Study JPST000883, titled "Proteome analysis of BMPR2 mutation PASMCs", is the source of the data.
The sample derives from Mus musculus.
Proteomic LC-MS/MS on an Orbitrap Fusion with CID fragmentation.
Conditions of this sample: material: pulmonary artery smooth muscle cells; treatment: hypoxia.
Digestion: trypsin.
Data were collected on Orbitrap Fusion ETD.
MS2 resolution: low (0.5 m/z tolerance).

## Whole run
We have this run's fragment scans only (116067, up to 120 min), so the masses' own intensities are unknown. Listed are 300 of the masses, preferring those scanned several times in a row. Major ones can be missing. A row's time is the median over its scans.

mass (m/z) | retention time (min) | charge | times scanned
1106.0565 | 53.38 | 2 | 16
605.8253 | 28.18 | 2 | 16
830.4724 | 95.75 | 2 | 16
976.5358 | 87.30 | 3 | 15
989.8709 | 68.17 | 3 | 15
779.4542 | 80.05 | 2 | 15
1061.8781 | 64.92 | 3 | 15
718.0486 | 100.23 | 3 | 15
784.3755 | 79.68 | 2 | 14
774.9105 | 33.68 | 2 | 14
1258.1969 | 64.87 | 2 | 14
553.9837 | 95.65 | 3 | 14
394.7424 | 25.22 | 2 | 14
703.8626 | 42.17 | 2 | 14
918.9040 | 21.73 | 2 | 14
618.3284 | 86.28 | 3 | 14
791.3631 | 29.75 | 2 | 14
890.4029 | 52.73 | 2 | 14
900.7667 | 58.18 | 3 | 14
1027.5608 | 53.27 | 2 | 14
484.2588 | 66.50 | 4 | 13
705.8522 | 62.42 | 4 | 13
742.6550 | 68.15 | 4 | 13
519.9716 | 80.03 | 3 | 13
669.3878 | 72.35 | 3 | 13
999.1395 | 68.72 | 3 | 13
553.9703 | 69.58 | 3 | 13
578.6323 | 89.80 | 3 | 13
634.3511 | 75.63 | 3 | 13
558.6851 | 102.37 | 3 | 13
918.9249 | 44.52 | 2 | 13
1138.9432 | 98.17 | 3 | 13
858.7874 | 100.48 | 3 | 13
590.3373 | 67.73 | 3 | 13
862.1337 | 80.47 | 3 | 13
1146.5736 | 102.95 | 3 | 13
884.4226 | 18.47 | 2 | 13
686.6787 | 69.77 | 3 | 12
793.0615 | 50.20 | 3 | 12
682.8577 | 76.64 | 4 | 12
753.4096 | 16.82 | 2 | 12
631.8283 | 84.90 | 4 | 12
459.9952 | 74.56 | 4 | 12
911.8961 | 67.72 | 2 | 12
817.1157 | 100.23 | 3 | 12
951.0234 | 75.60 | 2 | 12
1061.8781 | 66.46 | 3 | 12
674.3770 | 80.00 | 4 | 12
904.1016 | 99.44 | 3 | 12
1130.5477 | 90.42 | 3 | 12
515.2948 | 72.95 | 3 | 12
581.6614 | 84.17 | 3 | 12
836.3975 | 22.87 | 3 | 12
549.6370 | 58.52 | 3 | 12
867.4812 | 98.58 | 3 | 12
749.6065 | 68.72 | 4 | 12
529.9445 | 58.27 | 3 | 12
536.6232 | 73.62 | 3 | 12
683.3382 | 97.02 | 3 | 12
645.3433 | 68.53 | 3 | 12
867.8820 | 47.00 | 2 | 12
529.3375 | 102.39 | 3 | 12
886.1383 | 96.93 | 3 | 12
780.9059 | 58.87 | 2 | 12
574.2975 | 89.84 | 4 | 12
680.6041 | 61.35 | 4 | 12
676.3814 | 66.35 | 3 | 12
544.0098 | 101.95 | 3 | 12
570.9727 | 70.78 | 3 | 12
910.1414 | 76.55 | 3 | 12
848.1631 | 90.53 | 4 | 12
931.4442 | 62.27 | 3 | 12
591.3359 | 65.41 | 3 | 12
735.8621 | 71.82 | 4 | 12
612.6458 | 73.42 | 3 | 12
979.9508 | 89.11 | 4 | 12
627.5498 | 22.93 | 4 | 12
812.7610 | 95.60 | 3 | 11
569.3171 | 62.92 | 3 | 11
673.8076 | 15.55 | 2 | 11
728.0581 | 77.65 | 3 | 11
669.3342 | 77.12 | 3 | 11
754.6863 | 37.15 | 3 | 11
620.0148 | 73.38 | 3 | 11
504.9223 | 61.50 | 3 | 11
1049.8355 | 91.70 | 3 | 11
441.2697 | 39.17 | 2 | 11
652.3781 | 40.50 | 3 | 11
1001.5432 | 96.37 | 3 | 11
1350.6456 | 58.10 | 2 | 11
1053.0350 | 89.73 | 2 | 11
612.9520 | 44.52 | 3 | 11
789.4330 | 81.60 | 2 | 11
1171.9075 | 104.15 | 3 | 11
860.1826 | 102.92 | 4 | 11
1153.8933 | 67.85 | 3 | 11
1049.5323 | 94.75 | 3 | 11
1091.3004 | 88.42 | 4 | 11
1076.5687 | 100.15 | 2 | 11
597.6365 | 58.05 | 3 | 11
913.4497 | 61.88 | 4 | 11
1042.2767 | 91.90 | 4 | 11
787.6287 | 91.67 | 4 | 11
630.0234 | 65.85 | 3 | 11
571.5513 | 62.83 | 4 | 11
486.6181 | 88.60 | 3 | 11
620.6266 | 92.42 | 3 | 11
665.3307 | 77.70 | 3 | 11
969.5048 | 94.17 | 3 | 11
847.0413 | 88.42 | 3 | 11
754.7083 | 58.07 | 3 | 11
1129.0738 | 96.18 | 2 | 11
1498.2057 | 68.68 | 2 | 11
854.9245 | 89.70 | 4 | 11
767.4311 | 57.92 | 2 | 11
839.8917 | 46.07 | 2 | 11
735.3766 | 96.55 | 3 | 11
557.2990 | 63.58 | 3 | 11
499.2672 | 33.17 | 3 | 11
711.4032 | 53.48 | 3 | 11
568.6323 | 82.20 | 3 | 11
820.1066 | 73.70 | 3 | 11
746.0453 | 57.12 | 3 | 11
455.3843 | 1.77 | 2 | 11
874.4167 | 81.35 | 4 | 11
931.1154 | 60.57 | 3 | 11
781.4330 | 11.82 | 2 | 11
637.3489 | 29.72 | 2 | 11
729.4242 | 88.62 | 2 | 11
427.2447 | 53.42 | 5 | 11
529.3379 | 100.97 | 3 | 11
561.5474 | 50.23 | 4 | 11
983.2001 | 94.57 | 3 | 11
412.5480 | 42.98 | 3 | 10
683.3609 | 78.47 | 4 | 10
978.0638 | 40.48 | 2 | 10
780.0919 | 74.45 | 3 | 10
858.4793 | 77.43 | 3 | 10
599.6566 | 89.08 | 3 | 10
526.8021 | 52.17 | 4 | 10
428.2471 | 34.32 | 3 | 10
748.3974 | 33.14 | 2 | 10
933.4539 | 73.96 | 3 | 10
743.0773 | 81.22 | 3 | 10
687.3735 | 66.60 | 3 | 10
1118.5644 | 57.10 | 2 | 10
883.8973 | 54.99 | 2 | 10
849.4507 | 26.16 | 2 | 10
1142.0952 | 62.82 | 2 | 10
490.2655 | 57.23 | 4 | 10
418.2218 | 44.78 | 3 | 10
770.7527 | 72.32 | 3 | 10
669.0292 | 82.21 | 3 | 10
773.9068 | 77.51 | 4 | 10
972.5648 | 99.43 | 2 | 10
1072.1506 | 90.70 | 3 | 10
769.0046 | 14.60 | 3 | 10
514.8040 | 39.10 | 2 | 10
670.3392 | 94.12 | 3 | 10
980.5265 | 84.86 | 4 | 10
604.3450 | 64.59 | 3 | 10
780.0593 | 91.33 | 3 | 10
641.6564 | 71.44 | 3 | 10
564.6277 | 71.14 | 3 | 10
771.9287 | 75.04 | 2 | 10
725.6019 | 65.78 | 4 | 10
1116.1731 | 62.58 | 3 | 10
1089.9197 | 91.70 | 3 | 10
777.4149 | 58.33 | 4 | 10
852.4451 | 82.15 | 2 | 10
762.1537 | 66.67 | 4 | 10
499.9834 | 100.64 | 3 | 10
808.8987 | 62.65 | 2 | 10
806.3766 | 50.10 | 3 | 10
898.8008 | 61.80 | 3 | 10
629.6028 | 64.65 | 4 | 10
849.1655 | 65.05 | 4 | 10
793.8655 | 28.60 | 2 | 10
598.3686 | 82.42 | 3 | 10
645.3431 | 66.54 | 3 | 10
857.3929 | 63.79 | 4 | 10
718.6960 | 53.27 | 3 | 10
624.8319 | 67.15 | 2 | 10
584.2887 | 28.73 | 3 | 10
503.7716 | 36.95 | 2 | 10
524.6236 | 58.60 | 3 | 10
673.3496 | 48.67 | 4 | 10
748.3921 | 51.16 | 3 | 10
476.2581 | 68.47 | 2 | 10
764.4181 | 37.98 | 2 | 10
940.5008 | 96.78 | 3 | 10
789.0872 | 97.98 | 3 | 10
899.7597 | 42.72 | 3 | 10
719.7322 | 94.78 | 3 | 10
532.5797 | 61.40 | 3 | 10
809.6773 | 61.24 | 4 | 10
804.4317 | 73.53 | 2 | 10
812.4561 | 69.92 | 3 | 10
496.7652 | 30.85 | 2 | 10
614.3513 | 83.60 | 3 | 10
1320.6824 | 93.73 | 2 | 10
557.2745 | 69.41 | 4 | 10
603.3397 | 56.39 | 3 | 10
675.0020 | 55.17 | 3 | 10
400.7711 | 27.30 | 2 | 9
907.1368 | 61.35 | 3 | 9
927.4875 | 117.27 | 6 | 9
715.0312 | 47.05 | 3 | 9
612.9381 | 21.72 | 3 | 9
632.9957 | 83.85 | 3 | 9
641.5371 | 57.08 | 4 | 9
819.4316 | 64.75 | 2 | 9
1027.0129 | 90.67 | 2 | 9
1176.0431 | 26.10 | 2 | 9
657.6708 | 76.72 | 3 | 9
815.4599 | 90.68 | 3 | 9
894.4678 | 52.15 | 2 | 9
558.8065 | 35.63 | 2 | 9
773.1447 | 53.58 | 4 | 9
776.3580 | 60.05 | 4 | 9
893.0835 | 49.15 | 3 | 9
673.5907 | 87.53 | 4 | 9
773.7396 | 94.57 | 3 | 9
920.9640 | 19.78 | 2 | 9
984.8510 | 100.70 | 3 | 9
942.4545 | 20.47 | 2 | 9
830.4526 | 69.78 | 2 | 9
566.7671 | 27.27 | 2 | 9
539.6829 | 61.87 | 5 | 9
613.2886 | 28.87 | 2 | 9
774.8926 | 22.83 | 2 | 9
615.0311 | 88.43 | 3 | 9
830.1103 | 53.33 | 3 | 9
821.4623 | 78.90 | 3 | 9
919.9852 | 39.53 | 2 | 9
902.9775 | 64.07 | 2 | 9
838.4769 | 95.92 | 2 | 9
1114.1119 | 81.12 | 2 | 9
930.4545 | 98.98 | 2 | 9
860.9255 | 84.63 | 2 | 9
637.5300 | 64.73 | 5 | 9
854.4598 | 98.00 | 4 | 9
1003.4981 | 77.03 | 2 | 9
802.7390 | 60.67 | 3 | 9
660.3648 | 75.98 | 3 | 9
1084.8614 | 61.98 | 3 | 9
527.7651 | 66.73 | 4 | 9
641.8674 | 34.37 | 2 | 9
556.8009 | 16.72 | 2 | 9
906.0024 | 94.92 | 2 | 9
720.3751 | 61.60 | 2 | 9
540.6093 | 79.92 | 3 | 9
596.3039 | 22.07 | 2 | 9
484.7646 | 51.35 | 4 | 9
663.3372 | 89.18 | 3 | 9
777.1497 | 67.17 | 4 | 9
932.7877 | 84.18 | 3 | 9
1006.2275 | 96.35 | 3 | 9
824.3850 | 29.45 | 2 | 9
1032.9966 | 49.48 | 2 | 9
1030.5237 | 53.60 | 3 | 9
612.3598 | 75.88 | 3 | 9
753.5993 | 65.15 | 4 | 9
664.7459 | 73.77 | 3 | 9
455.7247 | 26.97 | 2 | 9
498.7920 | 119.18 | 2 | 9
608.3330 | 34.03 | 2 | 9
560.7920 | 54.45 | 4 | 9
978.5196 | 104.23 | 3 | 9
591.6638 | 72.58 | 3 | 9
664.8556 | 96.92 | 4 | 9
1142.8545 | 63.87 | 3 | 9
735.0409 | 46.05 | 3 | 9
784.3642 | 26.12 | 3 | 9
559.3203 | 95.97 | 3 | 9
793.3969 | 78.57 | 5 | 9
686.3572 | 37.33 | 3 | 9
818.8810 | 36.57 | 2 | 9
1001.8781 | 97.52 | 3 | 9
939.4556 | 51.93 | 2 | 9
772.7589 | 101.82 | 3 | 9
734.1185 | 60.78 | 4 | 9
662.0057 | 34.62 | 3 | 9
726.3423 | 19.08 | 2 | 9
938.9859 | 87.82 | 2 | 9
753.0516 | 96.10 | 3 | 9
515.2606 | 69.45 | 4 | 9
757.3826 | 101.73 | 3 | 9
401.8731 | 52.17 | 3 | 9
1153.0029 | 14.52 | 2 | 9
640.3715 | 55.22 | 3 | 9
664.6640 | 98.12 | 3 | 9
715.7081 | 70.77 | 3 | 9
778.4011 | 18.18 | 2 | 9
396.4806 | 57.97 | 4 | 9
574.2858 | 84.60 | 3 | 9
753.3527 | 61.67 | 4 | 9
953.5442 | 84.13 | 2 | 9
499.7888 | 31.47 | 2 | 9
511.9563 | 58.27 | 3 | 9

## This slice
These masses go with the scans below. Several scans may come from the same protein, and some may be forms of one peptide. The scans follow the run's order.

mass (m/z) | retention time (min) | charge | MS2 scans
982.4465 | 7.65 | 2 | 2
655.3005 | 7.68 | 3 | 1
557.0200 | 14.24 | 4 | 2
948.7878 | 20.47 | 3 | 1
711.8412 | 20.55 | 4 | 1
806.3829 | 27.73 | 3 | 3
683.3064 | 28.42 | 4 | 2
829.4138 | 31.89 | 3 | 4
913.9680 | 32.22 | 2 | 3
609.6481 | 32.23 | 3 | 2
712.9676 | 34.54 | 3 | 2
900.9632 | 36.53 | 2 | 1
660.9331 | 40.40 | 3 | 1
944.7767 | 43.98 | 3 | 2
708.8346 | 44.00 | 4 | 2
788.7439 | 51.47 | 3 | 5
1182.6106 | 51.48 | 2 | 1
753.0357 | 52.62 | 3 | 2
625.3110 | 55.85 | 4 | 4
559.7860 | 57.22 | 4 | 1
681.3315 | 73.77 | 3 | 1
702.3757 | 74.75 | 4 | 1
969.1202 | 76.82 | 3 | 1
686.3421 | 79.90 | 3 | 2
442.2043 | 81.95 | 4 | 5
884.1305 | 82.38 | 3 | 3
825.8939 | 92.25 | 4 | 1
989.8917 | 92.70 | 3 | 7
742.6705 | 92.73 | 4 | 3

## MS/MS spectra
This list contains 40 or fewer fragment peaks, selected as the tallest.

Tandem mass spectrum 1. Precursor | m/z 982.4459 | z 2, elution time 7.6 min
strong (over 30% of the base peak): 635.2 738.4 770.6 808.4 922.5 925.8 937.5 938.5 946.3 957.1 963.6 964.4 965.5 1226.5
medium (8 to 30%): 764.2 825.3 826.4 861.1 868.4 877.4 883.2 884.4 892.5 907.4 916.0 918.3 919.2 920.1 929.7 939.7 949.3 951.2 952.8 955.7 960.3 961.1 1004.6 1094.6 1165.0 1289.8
Shortlist: {"AQHNDSEQTQSPPQPGSR": "toss-up"}
Protein: Gremlin-1 (Grem1, O70326), if the peptide is right
Peak assignments: [(635.2, "b6-H2O"), (738.4, "y7"), (764.2, "b7-H2O"), (825.3, "y8"), (883.2, "y16^2"), (892.5, "b8-H2O"), (1226.5, "b11")]

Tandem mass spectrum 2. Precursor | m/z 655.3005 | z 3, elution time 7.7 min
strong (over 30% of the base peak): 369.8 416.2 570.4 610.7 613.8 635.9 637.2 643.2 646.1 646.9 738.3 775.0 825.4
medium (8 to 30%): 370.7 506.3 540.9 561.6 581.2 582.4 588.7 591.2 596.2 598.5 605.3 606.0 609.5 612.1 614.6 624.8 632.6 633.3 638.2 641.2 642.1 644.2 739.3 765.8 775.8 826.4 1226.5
Shortlist: {"AQHNDSEQTQSPPQPGSR": "very likely"}
Protein: Gremlin-1 (Grem1, O70326)
Peak assignments: [(369.8, "y7^2"), (416.2, "y4"), (506.3, "b9^2"), (570.4, "b10^2"), (613.8, "b11^2"), (641.2, "y6"), (738.3, "y7"), (739.3, "y7 13C"), (765.8, "b14-H2O^2"), (775.0, "b14^2"), (825.4, "y8"), (826.4, "y8 13C"), (1226.5, "b11")]

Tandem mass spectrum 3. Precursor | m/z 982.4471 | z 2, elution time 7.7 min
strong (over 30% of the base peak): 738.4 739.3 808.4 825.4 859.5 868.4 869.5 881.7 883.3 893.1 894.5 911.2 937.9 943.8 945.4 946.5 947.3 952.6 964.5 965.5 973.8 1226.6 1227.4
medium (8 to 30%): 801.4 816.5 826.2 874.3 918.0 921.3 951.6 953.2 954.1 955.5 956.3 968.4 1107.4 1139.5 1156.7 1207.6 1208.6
Same neutral mass as scan 2, in a different charge state and at about the same time. The peaks in common include scan 2's b11, y7 and y8.
Shortlist: {"AQHNDSEQTQSPPQPGSR": "very likely"}
Protein: Gremlin-1 (Grem1, O70326)
Peak assignments: [(738.4, "y7"), (739.3, "y7 13C"), (825.4, "y8"), (973.8, "p-H2O^2"), (1139.5, "b10"), (1226.6, "b11")]

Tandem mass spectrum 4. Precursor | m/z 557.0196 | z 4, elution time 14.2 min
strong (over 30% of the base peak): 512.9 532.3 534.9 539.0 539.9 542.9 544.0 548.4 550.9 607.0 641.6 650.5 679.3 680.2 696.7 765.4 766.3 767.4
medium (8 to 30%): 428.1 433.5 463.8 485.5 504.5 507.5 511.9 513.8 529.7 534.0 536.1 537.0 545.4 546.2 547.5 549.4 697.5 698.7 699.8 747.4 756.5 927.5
Shortlist: {"HIRKEEGSFQSC[+57.0215]SFC[+57.0215]KPK": "near certain"}
Protein: Gremlin-1 (Grem1, O70326)
Peak assignments: [(463.8, "y7^2"), (532.3, "y4"), (542.9, "b9^2"), (607.0, "b10^2 or y15^3"), (650.5, "b11^2"), (679.3, "y5"), (696.7, "y17^3"), (766.3, "y6"), (767.4, "y6 13C"), (927.5, "b15^2")]

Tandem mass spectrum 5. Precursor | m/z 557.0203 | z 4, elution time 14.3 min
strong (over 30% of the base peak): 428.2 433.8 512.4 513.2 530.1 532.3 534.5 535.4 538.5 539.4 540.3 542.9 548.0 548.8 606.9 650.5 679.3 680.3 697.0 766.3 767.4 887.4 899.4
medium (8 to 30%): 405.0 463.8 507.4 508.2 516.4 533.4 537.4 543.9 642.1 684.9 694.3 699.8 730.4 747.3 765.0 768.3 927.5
Same precursor as scan 4 and at about the same time. Shared peaks include scan 4's b9^2, b11^2, b15^2, y4, y5, y6, y7^2 and y17^3.
Shortlist: {"HIRKEEGSFQSC[+57.0215]SFC[+57.0215]KPK": "near certain"}
Protein: Gremlin-1 (Grem1, O70326)
Peak assignments: [(405.0, "b10^3"), (463.8, "y7^2"), (507.4, "y8^2 or a4"), (516.4, "b13^3"), (532.3, "y4"), (533.4, "y4 13C"), (535.4, "b4"), (542.9, "b9^2"), (606.9, "b10^2"), (650.5, "b11^2"), (679.3, "y5"), (697.0, "y17^3"), (730.4, "b12^2"), (765.0, "b13-H2O^2"), (766.3, "y6"), (767.4, "y6 13C"), (927.5, "b15^2")]

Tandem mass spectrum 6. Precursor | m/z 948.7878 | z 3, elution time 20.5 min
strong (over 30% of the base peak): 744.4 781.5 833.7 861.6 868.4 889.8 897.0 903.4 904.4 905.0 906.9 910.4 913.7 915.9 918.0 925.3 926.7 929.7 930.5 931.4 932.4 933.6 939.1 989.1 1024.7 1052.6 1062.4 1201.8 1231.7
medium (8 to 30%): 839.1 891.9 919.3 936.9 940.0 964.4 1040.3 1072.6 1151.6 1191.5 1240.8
Shortlist: {"ISEIPNRDGHATDEEKLASTSSC[+57.0215]AQK": "very likely"}
Protein: Transforming acidic coiled-coil-containing protein 1 (Tacc1, Q6Y685)
Peak assignments: [(781.5, "y7"), (839.1, "y23^3"), (868.4, "y8"), (897.0, "b16^2"), (925.3, "b8"), (964.4, "b9-H2O"), (989.1, "b18^2"), (1052.6, "y10"), (1201.8, "y22^2")]

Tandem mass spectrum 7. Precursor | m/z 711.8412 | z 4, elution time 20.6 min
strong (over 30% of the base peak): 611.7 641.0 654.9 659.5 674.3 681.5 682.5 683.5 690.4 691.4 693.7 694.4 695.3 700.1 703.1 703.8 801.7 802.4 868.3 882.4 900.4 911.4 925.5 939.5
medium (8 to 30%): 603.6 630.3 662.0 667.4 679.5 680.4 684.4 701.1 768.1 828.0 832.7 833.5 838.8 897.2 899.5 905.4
The same neutral mass as scan 6, in a different charge state and at about the same time. The peaks in common include that scan's b8, b16^2 and y8.
Shortlist: {"ISEIPNRDGHATDEEKLASTSSC[+57.0215]AQK": "near certain"}
Protein: Transforming acidic coiled-coil-containing protein 1 (Tacc1, Q6Y685)
Peak assignments: [(680.4, "y6"), (703.8, "b13^2"), (828.0, "y15^2"), (868.3, "y8"), (897.2, "b16^2"), (925.5, "b8"), (939.5, "y9")]

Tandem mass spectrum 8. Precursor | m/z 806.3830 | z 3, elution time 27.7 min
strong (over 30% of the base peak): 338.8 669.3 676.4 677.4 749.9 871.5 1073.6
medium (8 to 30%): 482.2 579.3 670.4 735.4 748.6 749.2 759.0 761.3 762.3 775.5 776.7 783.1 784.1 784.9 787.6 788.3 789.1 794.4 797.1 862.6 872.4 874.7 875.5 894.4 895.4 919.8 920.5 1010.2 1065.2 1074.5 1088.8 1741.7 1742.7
Shortlist: {"IVRGDQPGASGDNDDDEPPPLPR": "very likely"}
Protein: Membrane-associated progesterone receptor component 1 (Pgrmc1, O55022)
Peak assignments: [(338.8, "y6^2"), (482.2, "y4"), (579.3, "y5"), (669.3, "b6"), (670.4, "b6 13C"), (676.4, "y6"), (677.4, "y6 13C"), (749.2, "b15^2"), (762.3, "y14^2"), (788.3, "y7-NH3"), (862.6, "b17-H2O^2"), (871.5, "b17^2"), (874.7, "y17^2"), (894.4, "b9"), (895.4, "b9 13C"), (919.8, "b18^2"), (920.5, "y8"), (1073.6, "b21^2"), (1741.7, "b17"), (1742.7, "b17 13C")]

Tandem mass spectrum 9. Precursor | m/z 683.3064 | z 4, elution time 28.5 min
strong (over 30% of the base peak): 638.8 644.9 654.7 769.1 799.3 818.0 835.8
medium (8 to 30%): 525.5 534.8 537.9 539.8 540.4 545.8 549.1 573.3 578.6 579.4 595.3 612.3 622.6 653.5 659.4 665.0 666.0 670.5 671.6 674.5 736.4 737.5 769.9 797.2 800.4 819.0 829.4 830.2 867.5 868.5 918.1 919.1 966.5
Shortlist: {"LLKEGEEPTVYS[+79.9663]DDEEPKDETAR": "likely", "LLKEGEEPTVY[+79.9663]SDDEEPKDETAR": "long shot"}
Protein: Membrane-associated progesterone receptor component 1 (Pgrmc1, O55022)
Peak assignments (first sequence): [(549.1, "b10^2"), (644.9, "y16^3"), (665.0, "b12-H3PO4^2"), (670.5, "b6"), (671.6, "b6 13C"), (736.4, "y12^2"), (769.1, "y13-H3PO4^2"), (799.3, "b7"), (800.4, "b7 13C"), (818.0, "y13^2"), (835.8, "y21^3"), (867.5, "y14^2"), (918.1, "y15^2"), (966.5, "y16^2")]

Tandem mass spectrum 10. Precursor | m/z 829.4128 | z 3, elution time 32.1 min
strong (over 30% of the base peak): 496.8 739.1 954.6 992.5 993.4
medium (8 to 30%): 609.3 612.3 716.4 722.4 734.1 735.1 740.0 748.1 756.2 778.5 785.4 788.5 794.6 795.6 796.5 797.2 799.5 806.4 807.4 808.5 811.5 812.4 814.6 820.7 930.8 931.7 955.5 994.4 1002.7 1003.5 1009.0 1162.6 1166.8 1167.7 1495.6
Shortlist: {"GPP[+15.9949]GSAGSP[+15.9949]GKDGLNGLP[+15.9949]GPIGP[+15.9949]P[+15.9949]GPR": "long shot", "GPP[+15.9949]GSAGSP[+15.9949]GKDGLNGLP[+15.9949]GPIGPP[+15.9949]GP[+15.9949]R": "long shot"}
Protein: Collagen alpha-1(I) chain (Col1a1, P11087), if the peptide is right
Peak assignments (first sequence): [(496.8, "y10^2"), (609.3, "b8-H2O"), (612.3, "y6"), (722.4, "b9-H2O"), (748.1, "b17^2"), (795.6, "b18-H2O^2"), (797.2, "b10"), (930.8, "y19^2"), (992.5, "y10"), (993.4, "y10 13C"), (1002.7, "y21^2"), (1162.6, "y12"), (1166.8, "y25^2")]

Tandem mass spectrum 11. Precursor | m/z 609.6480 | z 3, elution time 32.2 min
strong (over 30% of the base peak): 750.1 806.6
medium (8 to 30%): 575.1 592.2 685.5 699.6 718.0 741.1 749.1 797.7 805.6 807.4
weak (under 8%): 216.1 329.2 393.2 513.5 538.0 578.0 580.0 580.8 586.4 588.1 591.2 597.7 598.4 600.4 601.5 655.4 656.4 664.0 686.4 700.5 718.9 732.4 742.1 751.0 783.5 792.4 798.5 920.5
Shortlist: {"SQLESKENQKFDVFK": "near certain"}
Protein: Cystatin-B (Cstb, Q62426)
Peak assignments: [(216.1, "b2"), (329.2, "b3"), (393.2, "y3"), (513.5, "y8^2"), (685.5, "y11^2"), (718.0, "b12^2"), (741.1, "y12-H2O^2"), (750.1, "y12^2"), (783.5, "y6"), (797.7, "y13-H2O^2"), (806.6, "y13^2")]

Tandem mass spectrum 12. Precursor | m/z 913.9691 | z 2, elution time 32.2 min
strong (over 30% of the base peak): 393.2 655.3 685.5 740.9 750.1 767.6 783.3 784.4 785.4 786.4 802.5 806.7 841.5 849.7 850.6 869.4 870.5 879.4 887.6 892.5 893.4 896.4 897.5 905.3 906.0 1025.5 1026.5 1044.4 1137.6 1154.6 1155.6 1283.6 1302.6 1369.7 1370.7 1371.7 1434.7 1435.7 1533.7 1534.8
The same neutral mass as scan 11, in a different charge state and at about the same time. Recurring here: scan 11's y3, y6, y11^2, y12^2 and y13^2.
Shortlist: {"SQLESKENQKFDVFK": "near certain"}
Protein: Cystatin-B (Cstb, Q62426)
Peak assignments: [(393.2, "y3"), (655.3, "y5"), (685.5, "y11^2"), (750.1, "y12^2"), (783.3, "y6"), (802.5, "b7"), (806.7, "y13^2"), (905.3, "p-H2O^2"), (1025.5, "y8"), (1044.4, "b9"), (1154.6, "y9"), (1369.7, "y11"), (1370.7, "y11 13C"), (1434.7, "b12"), (1435.7, "b12 13C"), (1533.7, "b13")]

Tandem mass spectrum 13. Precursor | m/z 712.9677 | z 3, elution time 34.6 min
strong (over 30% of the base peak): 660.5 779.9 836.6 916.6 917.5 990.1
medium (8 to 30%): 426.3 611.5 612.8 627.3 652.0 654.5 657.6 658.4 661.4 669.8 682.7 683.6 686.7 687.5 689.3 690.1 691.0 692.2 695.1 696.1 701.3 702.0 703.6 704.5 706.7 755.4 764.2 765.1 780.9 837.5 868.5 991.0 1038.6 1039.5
Shortlist: {"ASFC[+57.0215]LEDTSC[+57.0215]DYGYHRR": "very likely"}
Protein: Protein-lysine 6-oxidase (Lox, P28301)
Peak assignments: [(426.3, "y6^2"), (611.5, "y14^3"), (660.5, "y15^3"), (779.9, "y12^2"), (836.6, "y13^2"), (916.6, "y14^2"), (990.1, "y15^2")]

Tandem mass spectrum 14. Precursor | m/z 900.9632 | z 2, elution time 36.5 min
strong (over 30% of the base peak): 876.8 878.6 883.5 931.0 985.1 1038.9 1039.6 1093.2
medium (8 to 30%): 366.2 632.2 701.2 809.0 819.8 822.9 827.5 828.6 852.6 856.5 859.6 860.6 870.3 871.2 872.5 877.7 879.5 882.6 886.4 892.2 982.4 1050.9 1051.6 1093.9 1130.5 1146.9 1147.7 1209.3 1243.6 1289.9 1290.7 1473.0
Shortlist: {"SLSQQIENIRSPEGSR": "toss-up"}
Protein: Collagen alpha-1(I) chain (Col1a1, P11087), if the peptide is right
Peak assignments: [(632.2, "y6"), (872.5, "a8"), (883.5, "b8-NH3 or y8-H2O"), (892.2, "p-H2O^2")]

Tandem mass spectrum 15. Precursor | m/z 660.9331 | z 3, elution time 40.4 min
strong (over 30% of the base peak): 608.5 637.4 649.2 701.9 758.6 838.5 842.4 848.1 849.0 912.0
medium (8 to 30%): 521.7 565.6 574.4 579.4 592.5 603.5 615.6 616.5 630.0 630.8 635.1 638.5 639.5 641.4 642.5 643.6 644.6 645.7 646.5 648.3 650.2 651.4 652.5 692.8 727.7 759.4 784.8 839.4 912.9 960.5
Against scan 13, this peptide measures about 156.10 Da lighter. Shifted by that mass, divided by the ion's charge: that scan's y12^2 to 701.9 (y11^2 here), y13^2 to 758.6 (y12^2 here), y14^2 to 838.5 (y13^2 here), y15^2 to 912.0 (y14^2 here), y15^3 to 608.5 (y14^3 here).
Shortlist: {"ASFC[+57.0215]LEDTSC[+57.0215]DYGYHR": "very likely"}
Protein: Protein-lysine 6-oxidase (Lox, P28301)
Peak assignments: [(608.5, "y14^3"), (637.4, "y10^2 or y15^3"), (701.9, "y11^2"), (758.6, "y12^2"), (838.5, "y13^2"), (912.0, "y14^2")]

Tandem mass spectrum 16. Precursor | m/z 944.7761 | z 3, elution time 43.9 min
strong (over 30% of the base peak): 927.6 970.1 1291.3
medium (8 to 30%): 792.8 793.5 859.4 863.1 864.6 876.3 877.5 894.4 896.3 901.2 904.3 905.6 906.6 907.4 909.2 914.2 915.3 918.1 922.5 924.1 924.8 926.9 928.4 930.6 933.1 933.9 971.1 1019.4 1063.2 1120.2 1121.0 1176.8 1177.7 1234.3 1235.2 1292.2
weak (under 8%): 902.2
Shortlist: {"NHNDLNSVPQEPYRFSETAQQAMR": "very likely"}
Protein: Lysosomal alpha-glucosidase (Gaa, P70699)
Peak assignments: [(792.8, "y13^2"), (894.4, "b8"), (906.6, "b15^2"), (970.1, "y16^2"), (1063.2, "y18^2"), (1120.2, "y19^2"), (1176.8, "y20^2"), (1234.3, "y21^2"), (1291.3, "y22^2")]

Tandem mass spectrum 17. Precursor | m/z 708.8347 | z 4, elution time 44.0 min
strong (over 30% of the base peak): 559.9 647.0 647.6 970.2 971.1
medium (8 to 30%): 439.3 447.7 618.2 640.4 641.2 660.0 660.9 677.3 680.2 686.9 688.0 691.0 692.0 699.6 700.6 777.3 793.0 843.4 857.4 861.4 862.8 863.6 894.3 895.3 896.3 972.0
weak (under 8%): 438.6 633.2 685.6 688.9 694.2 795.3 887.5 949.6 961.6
The same neutral mass as scan 16, at another charge and at about the same time. Recurring here: that scan's b8, y13^2 and y16^2.
Shortlist: {"NHNDLNSVPQEPYRFSETAQQAMR": "very likely"}
Protein: Lysosomal alpha-glucosidase (Gaa, P70699)
Peak assignments: [(447.7, "b8^2"), (633.2, "y5"), (647.0, "y16^3"), (680.2, "y17^3 or a6"), (777.3, "b7-H2O"), (793.0, "y13^2"), (795.3, "b7"), (843.4, "b22^3"), (857.4, "y14^2"), (894.3, "b8"), (970.2, "y16^2")]

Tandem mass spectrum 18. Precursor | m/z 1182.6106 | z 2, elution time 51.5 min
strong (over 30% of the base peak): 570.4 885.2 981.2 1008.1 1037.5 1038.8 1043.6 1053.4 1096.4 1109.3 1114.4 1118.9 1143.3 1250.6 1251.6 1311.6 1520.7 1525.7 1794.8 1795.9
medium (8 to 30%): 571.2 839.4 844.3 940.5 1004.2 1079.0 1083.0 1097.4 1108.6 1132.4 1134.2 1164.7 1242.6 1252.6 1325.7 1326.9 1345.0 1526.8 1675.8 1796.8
Shortlist: {"KFTTMMVTLNC[+57.0215]PELQPPTKK": "very likely"}
Protein: Gremlin-1 (Grem1, O70326)
Peak assignments: [(570.4, "y5"), (839.4, "b7"), (940.5, "b8 or y8"), (1037.5, "y9"), (1053.4, "b9"), (1118.9, "y19^2"), (1311.6, "y11"), (1525.7, "y13"), (1526.8, "y13 13C"), (1794.8, "b15")]

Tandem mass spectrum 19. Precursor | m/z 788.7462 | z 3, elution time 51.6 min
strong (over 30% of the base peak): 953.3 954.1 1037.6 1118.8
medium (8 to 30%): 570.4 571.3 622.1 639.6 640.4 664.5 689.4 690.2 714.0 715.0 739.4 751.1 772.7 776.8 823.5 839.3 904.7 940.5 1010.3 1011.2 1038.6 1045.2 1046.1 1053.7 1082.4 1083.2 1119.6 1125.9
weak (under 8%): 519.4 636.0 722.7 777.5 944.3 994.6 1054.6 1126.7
Same neutral mass as scan 18, at another charge and at about the same time. Shared peaks include scan 18's b7, b9, y5, y9 and y19^2.
Shortlist: {"KFTTMMVTLNC[+57.0215]PELQPPTKK": "near certain"}
Protein: Gremlin-1 (Grem1, O70326)
Peak assignments: [(519.4, "y9^2"), (570.4, "y5"), (571.3, "y5 13C"), (664.5, "b11^2"), (839.3, "b7"), (940.5, "y8 or b8"), (944.3, "y16^2"), (994.6, "y17^2"), (1037.6, "y9"), (1038.6, "y9 13C"), (1045.2, "y18^2"), (1053.7, "b9"), (1054.6, "b9 13C"), (1118.8, "y19^2")]

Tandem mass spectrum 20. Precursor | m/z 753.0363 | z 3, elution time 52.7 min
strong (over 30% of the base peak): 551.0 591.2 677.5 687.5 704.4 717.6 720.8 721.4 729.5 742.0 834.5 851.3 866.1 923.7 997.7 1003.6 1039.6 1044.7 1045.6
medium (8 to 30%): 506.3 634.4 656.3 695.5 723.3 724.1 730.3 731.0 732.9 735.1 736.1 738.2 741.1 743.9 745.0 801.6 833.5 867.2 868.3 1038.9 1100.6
Shortlist: {"APDQDEIDC[+57.0215]LPGLAKQPSFR": "near certain"}
Protein: Lysosomal protective protein (Ctsa, P16675)
Peak assignments: [(506.3, "y4"), (551.0, "y10^2"), (634.4, "y5"), (656.3, "b6 or b12^2"), (687.5, "y12^2"), (729.5, "y19^3"), (736.1, "y13-H2O^2"), (801.6, "y14^2"), (833.5, "y7"), (866.1, "y15^2"), (923.7, "y16^2"), (1003.6, "y9"), (1100.6, "y10")]

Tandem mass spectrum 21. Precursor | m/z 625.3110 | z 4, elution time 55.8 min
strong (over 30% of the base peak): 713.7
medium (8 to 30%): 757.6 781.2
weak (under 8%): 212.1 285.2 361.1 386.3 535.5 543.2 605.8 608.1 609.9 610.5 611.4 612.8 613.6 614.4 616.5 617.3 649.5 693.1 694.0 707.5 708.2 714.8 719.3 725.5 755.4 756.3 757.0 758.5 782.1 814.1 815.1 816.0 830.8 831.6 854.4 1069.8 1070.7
Shortlist: {"GTAMPGEEVLESSQEALHVTERK": "very likely"}
Protein: Gremlin-1 (Grem1, O70326)
Peak assignments: [(212.1, "b3-H2O"), (361.1, "b4"), (543.2, "y14^3"), (605.8, "y10^2"), (693.1, "y12^2"), (713.7, "y19^3"), (755.4, "b8-H2O"), (756.3, "b8-H2O 13C"), (757.6, "y13^2"), (781.2, "y21^3"), (814.1, "y14^2"), (1069.8, "y19^2")]

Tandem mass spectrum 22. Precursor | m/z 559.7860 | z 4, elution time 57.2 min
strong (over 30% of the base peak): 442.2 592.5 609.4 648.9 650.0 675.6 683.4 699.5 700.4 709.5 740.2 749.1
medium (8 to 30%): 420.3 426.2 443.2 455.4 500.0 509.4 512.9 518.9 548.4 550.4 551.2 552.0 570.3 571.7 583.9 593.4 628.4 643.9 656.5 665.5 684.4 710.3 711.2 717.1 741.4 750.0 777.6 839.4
Against scan 19, this peptide measures about 128.10 Da lighter. The peaks in common include that scan's b7. Shifted by that mass, divided by the ion's charge: that scan's y5 to 442.2 (y4 here), y9^2 to 455.4 (y8^2 here).
Shortlist: {"KFTTMMVTLNC[+57.0215]PELQPPTK": "near certain"}
Protein: Gremlin-1 (Grem1, O70326)
Peak assignments: [(420.3, "b7^2"), (442.2, "y4"), (443.2, "y4 13C"), (455.4, "y8^2"), (570.3, "y5"), (592.5, "y10^2"), (609.4, "b5"), (648.9, "y11^2"), (683.4, "y6"), (684.4, "y6 13C"), (699.5, "y12^2"), (749.1, "y13^2"), (777.6, "b13^2"), (839.4, "b7")]

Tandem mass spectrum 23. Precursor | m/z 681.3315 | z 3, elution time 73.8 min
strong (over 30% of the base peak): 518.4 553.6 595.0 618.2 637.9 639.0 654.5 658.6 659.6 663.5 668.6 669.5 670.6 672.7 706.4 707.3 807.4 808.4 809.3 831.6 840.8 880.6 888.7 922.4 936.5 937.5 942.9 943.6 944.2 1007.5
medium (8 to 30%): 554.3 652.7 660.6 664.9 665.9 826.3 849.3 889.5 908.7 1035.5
Shortlist: {"FTEMEAVNIAETPSDLFK": "very likely"}
Protein: V-type proton ATPase subunit d 2 (Atp6v0d2, Q80SY3)
Peak assignments: [(518.4, "b9^2"), (618.2, "b11^2 or y11^2"), (706.4, "y6"), (707.3, "y6 13C"), (807.4, "y7"), (922.4, "b8"), (936.5, "y8"), (937.5, "y8 13C"), (1007.5, "y9"), (1035.5, "b9")]

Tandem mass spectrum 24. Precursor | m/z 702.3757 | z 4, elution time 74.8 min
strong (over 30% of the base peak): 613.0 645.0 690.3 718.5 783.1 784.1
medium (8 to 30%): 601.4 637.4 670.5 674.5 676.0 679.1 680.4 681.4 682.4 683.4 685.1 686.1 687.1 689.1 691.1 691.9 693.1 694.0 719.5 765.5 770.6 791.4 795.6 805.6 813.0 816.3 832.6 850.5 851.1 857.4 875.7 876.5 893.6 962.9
Shortlist: {"VLSQAPSPLYSVEFSEEPFGVIVRR": "very likely"}
Protein: Lysosomal alpha-glucosidase (Gaa, P70699)
Peak assignments: [(613.0, "b12-H2O^2"), (645.0, "y11^2"), (683.4, "b7"), (718.5, "y12^2"), (783.1, "y13^2"), (832.6, "y14^2"), (893.6, "b9")]

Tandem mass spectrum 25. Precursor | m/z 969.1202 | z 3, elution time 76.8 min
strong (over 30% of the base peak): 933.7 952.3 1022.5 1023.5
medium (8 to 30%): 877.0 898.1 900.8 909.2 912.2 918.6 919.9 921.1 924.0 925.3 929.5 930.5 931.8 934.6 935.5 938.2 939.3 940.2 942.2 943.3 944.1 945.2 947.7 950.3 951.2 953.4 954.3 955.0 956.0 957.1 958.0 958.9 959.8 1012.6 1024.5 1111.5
Shortlist: {"GTWYNMQMVSVDSLGTLPSPSSASSFR": "toss-up"}
Protein: Lysosomal alpha-glucosidase (Gaa, P70699), if the peptide is right
Peak assignments: [(898.1, "y18^2"), (933.7, "b17-H2O^2"), (1022.5, "y10"), (1023.5, "y10 13C"), (1111.5, "b9")]

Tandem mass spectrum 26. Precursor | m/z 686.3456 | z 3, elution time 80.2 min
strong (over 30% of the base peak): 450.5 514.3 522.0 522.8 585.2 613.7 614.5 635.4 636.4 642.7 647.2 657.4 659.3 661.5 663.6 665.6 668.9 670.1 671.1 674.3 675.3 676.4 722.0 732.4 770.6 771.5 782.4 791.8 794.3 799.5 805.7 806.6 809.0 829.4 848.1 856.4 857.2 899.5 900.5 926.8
Shortlist: {"WPNDTASNASIQAPRKDGK with an M+1 precursor": "long shot"}
Protein: Tolloid-like protein 2 (Tll2, Q9WVM6), if the peptide is right
Peak assignments: [(722.0, "y14^2"), (805.7, "b15^2"), (899.5, "y8")]

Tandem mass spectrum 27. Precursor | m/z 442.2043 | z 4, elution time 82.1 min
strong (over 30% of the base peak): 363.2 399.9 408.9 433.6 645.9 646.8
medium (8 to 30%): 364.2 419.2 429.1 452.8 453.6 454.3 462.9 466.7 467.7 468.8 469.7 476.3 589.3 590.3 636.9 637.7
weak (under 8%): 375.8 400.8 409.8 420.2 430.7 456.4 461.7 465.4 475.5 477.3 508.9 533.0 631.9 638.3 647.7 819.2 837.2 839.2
Shortlist: {"GFFAVYEAMC[+57.0215]GGDITK": "very likely"}
Protein: Tolloid-like protein 2 (Tll2, Q9WVM6)
Peak assignments: [(375.8, "y7^2"), (476.3, "y4"), (477.3, "y4 13C"), (508.9, "b9^2"), (636.9, "b12-H2O^2"), (645.9, "b12^2")]

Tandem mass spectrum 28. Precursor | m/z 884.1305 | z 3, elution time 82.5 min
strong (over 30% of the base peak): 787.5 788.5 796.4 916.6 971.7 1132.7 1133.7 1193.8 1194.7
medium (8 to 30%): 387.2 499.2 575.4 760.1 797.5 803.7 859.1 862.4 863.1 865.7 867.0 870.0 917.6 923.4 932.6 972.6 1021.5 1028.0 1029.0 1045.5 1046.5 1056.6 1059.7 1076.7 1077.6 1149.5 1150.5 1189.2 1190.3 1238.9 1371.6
Shortlist: {"VLSQAPSPLYSVEFSEEPFGVIVR": "very likely"}
Protein: Lysosomal alpha-glucosidase (Gaa, P70699)
Peak assignments: [(387.2, "y3"), (499.2, "b5"), (760.1, "b14^2"), (787.5, "y7"), (788.5, "y7 13C"), (803.7, "b15^2"), (859.1, "b16-H2O^2"), (916.6, "y8"), (917.6, "y8 13C"), (923.4, "b17-H2O^2"), (932.6, "b17^2"), (1028.0, "y18^2"), (1045.5, "y9"), (1046.5, "y9 13C"), (1056.6, "b10"), (1076.7, "y19^2"), (1132.7, "b21^2"), (1189.2, "b22^2"), (1238.9, "b23^2"), (1371.6, "b13")]

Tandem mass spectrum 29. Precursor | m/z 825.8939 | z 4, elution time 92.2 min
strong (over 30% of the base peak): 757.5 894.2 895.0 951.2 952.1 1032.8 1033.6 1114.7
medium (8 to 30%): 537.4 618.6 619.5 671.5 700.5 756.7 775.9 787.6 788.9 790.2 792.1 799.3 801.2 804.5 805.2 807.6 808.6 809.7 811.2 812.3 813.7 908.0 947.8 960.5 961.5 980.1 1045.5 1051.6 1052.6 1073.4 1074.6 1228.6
Shortlist: no reliable match

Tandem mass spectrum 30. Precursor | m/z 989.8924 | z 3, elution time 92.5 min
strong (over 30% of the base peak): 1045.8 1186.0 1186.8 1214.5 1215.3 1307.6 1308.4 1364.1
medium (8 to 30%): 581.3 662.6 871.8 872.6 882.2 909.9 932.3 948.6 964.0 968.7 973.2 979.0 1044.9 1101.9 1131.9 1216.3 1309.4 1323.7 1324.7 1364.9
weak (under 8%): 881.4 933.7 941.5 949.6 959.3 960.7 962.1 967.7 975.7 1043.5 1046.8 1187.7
Shortlist: {"QLLWGPALLITPVLEPGKTEVTGYFPK": "very likely"}
Protein: Lysosomal alpha-glucosidase (Gaa, P70699)
Peak assignments: [(581.3, "b5-NH3"), (662.6, "y12^2"), (871.8, "b16^2 or y24^3"), (872.6, "y16-H2O^2"), (881.4, "y16^2"), (909.9, "y25^3"), (932.3, "y17^2"), (964.0, "b18^2"), (975.7, "b9-NH3"), (1044.9, "y19^2"), (1101.9, "y20^2"), (1186.0, "y22^2"), (1214.5, "y23^2"), (1307.6, "y24^2"), (1323.7, "y12"), (1324.7, "y12 13C"), (1364.1, "y25^2")]

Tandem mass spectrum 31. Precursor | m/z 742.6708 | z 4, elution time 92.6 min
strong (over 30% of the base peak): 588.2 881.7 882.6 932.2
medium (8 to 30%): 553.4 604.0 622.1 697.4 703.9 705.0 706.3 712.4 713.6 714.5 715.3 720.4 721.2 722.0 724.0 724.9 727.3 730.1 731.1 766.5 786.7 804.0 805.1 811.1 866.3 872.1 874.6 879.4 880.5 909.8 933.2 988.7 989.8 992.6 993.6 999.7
Shortlist: {"QLLWGPALLITPVLEPGKTEVTGYFPK": "very likely"}
Protein: Lysosomal alpha-glucosidase (Gaa, P70699)
Peak assignments: [(588.2, "y16^3"), (712.4, "y6"), (766.5, "b7"), (879.4, "b8"), (881.7, "y16^2"), (932.2, "y17^2"), (988.7, "y18^2"), (992.6, "b9")]

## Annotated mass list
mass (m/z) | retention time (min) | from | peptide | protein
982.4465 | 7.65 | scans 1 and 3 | AQHNDSEQTQSPPQPGSR | Grem1
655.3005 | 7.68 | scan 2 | AQHNDSEQTQSPPQPGSR | Grem1
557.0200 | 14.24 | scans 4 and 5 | HIRKEEGSFQSC[+57.0215]SFC[+57.0215]KPK | Grem1
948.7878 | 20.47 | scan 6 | ISEIPNRDGHATDEEKLASTSSC[+57.0215]AQK | Tacc1
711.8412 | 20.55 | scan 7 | ISEIPNRDGHATDEEKLASTSSC[+57.0215]AQK | Tacc1
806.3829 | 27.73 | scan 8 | IVRGDQPGASGDNDDDEPPPLPR | Pgrmc1
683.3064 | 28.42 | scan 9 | LLKEGEEPTVYS[+79.9663]DDEEPKDETAR (site uncertain) | Pgrmc1
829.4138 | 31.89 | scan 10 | GPP[+15.9949]GSAGSP[+15.9949]GKDGLNGLP[+15.9949]GPIGP[+15.9949]P[+15.9949]GPR (only a guess) | Col1a1, if the peptide is right
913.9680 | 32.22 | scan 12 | SQLESKENQKFDVFK | Cstb
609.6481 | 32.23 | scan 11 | SQLESKENQKFDVFK | Cstb
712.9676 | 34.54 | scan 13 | ASFC[+57.0215]LEDTSC[+57.0215]DYGYHRR | Lox
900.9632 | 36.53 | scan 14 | SLSQQIENIRSPEGSR (uncertain) | Col1a1, if the peptide is right
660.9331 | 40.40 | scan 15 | ASFC[+57.0215]LEDTSC[+57.0215]DYGYHR | Lox
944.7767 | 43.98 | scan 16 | NHNDLNSVPQEPYRFSETAQQAMR | Gaa
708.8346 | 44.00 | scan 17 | NHNDLNSVPQEPYRFSETAQQAMR | Gaa
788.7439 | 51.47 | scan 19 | KFTTMMVTLNC[+57.0215]PELQPPTKK | Grem1
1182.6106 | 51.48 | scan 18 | KFTTMMVTLNC[+57.0215]PELQPPTKK | Grem1
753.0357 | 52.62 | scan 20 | APDQDEIDC[+57.0215]LPGLAKQPSFR | Ctsa
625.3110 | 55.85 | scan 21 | GTAMPGEEVLESSQEALHVTERK | Grem1
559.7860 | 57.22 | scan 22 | KFTTMMVTLNC[+57.0215]PELQPPTK | Grem1
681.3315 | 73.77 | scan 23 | FTEMEAVNIAETPSDLFK | Atp6v0d2
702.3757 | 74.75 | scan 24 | VLSQAPSPLYSVEFSEEPFGVIVRR | Gaa
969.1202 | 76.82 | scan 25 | GTWYNMQMVSVDSLGTLPSPSSASSFR (uncertain) | Gaa, if the peptide is right
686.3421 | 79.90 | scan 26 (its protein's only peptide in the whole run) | WPNDTASNASIQAPRKDGK with an M+1 precursor (only a guess) | Tll2, if the peptide is right (rests on one peptide)
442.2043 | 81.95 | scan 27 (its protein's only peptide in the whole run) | GFFAVYEAMC[+57.0215]GGDITK | Tll2 (rests on one peptide)
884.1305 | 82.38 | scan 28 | VLSQAPSPLYSVEFSEEPFGVIVR | Gaa
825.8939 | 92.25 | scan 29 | not assigned | -
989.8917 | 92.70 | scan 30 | QLLWGPALLITPVLEPGKTEVTGYFPK | Gaa
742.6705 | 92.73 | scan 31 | QLLWGPALLITPVLEPGKTEVTGYFPK | Gaa

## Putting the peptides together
- Scans 2, 3, 4, 5, 18, 19, 21 and 22: 5 peptides of Gremlin-1 (Grem1, O70326). These scans cover residues 39-56, 65-87 and 130-167 of its 184 residues. Scan 1 may belong here too.
- Scans 8 and 9: 2 peptides of Membrane-associated progesterone receptor component 1 (Pgrmc1, O55022). These scans cover residues 45-67 and 170-192 of its 195 residues.
- Scans 13 and 15: 2 peptides of Protein-lysine 6-oxidase (Lox, P28301). These scans cover residues 315-331 of its 411 residues.
- Scans 16, 17, 24, 28, 30 and 31: 4 peptides of Lysosomal alpha-glucosidase (Gaa, P70699). These scans cover residues 200-224, 673-696 and 743-769 of its 953 residues. Scan 25 may belong here too.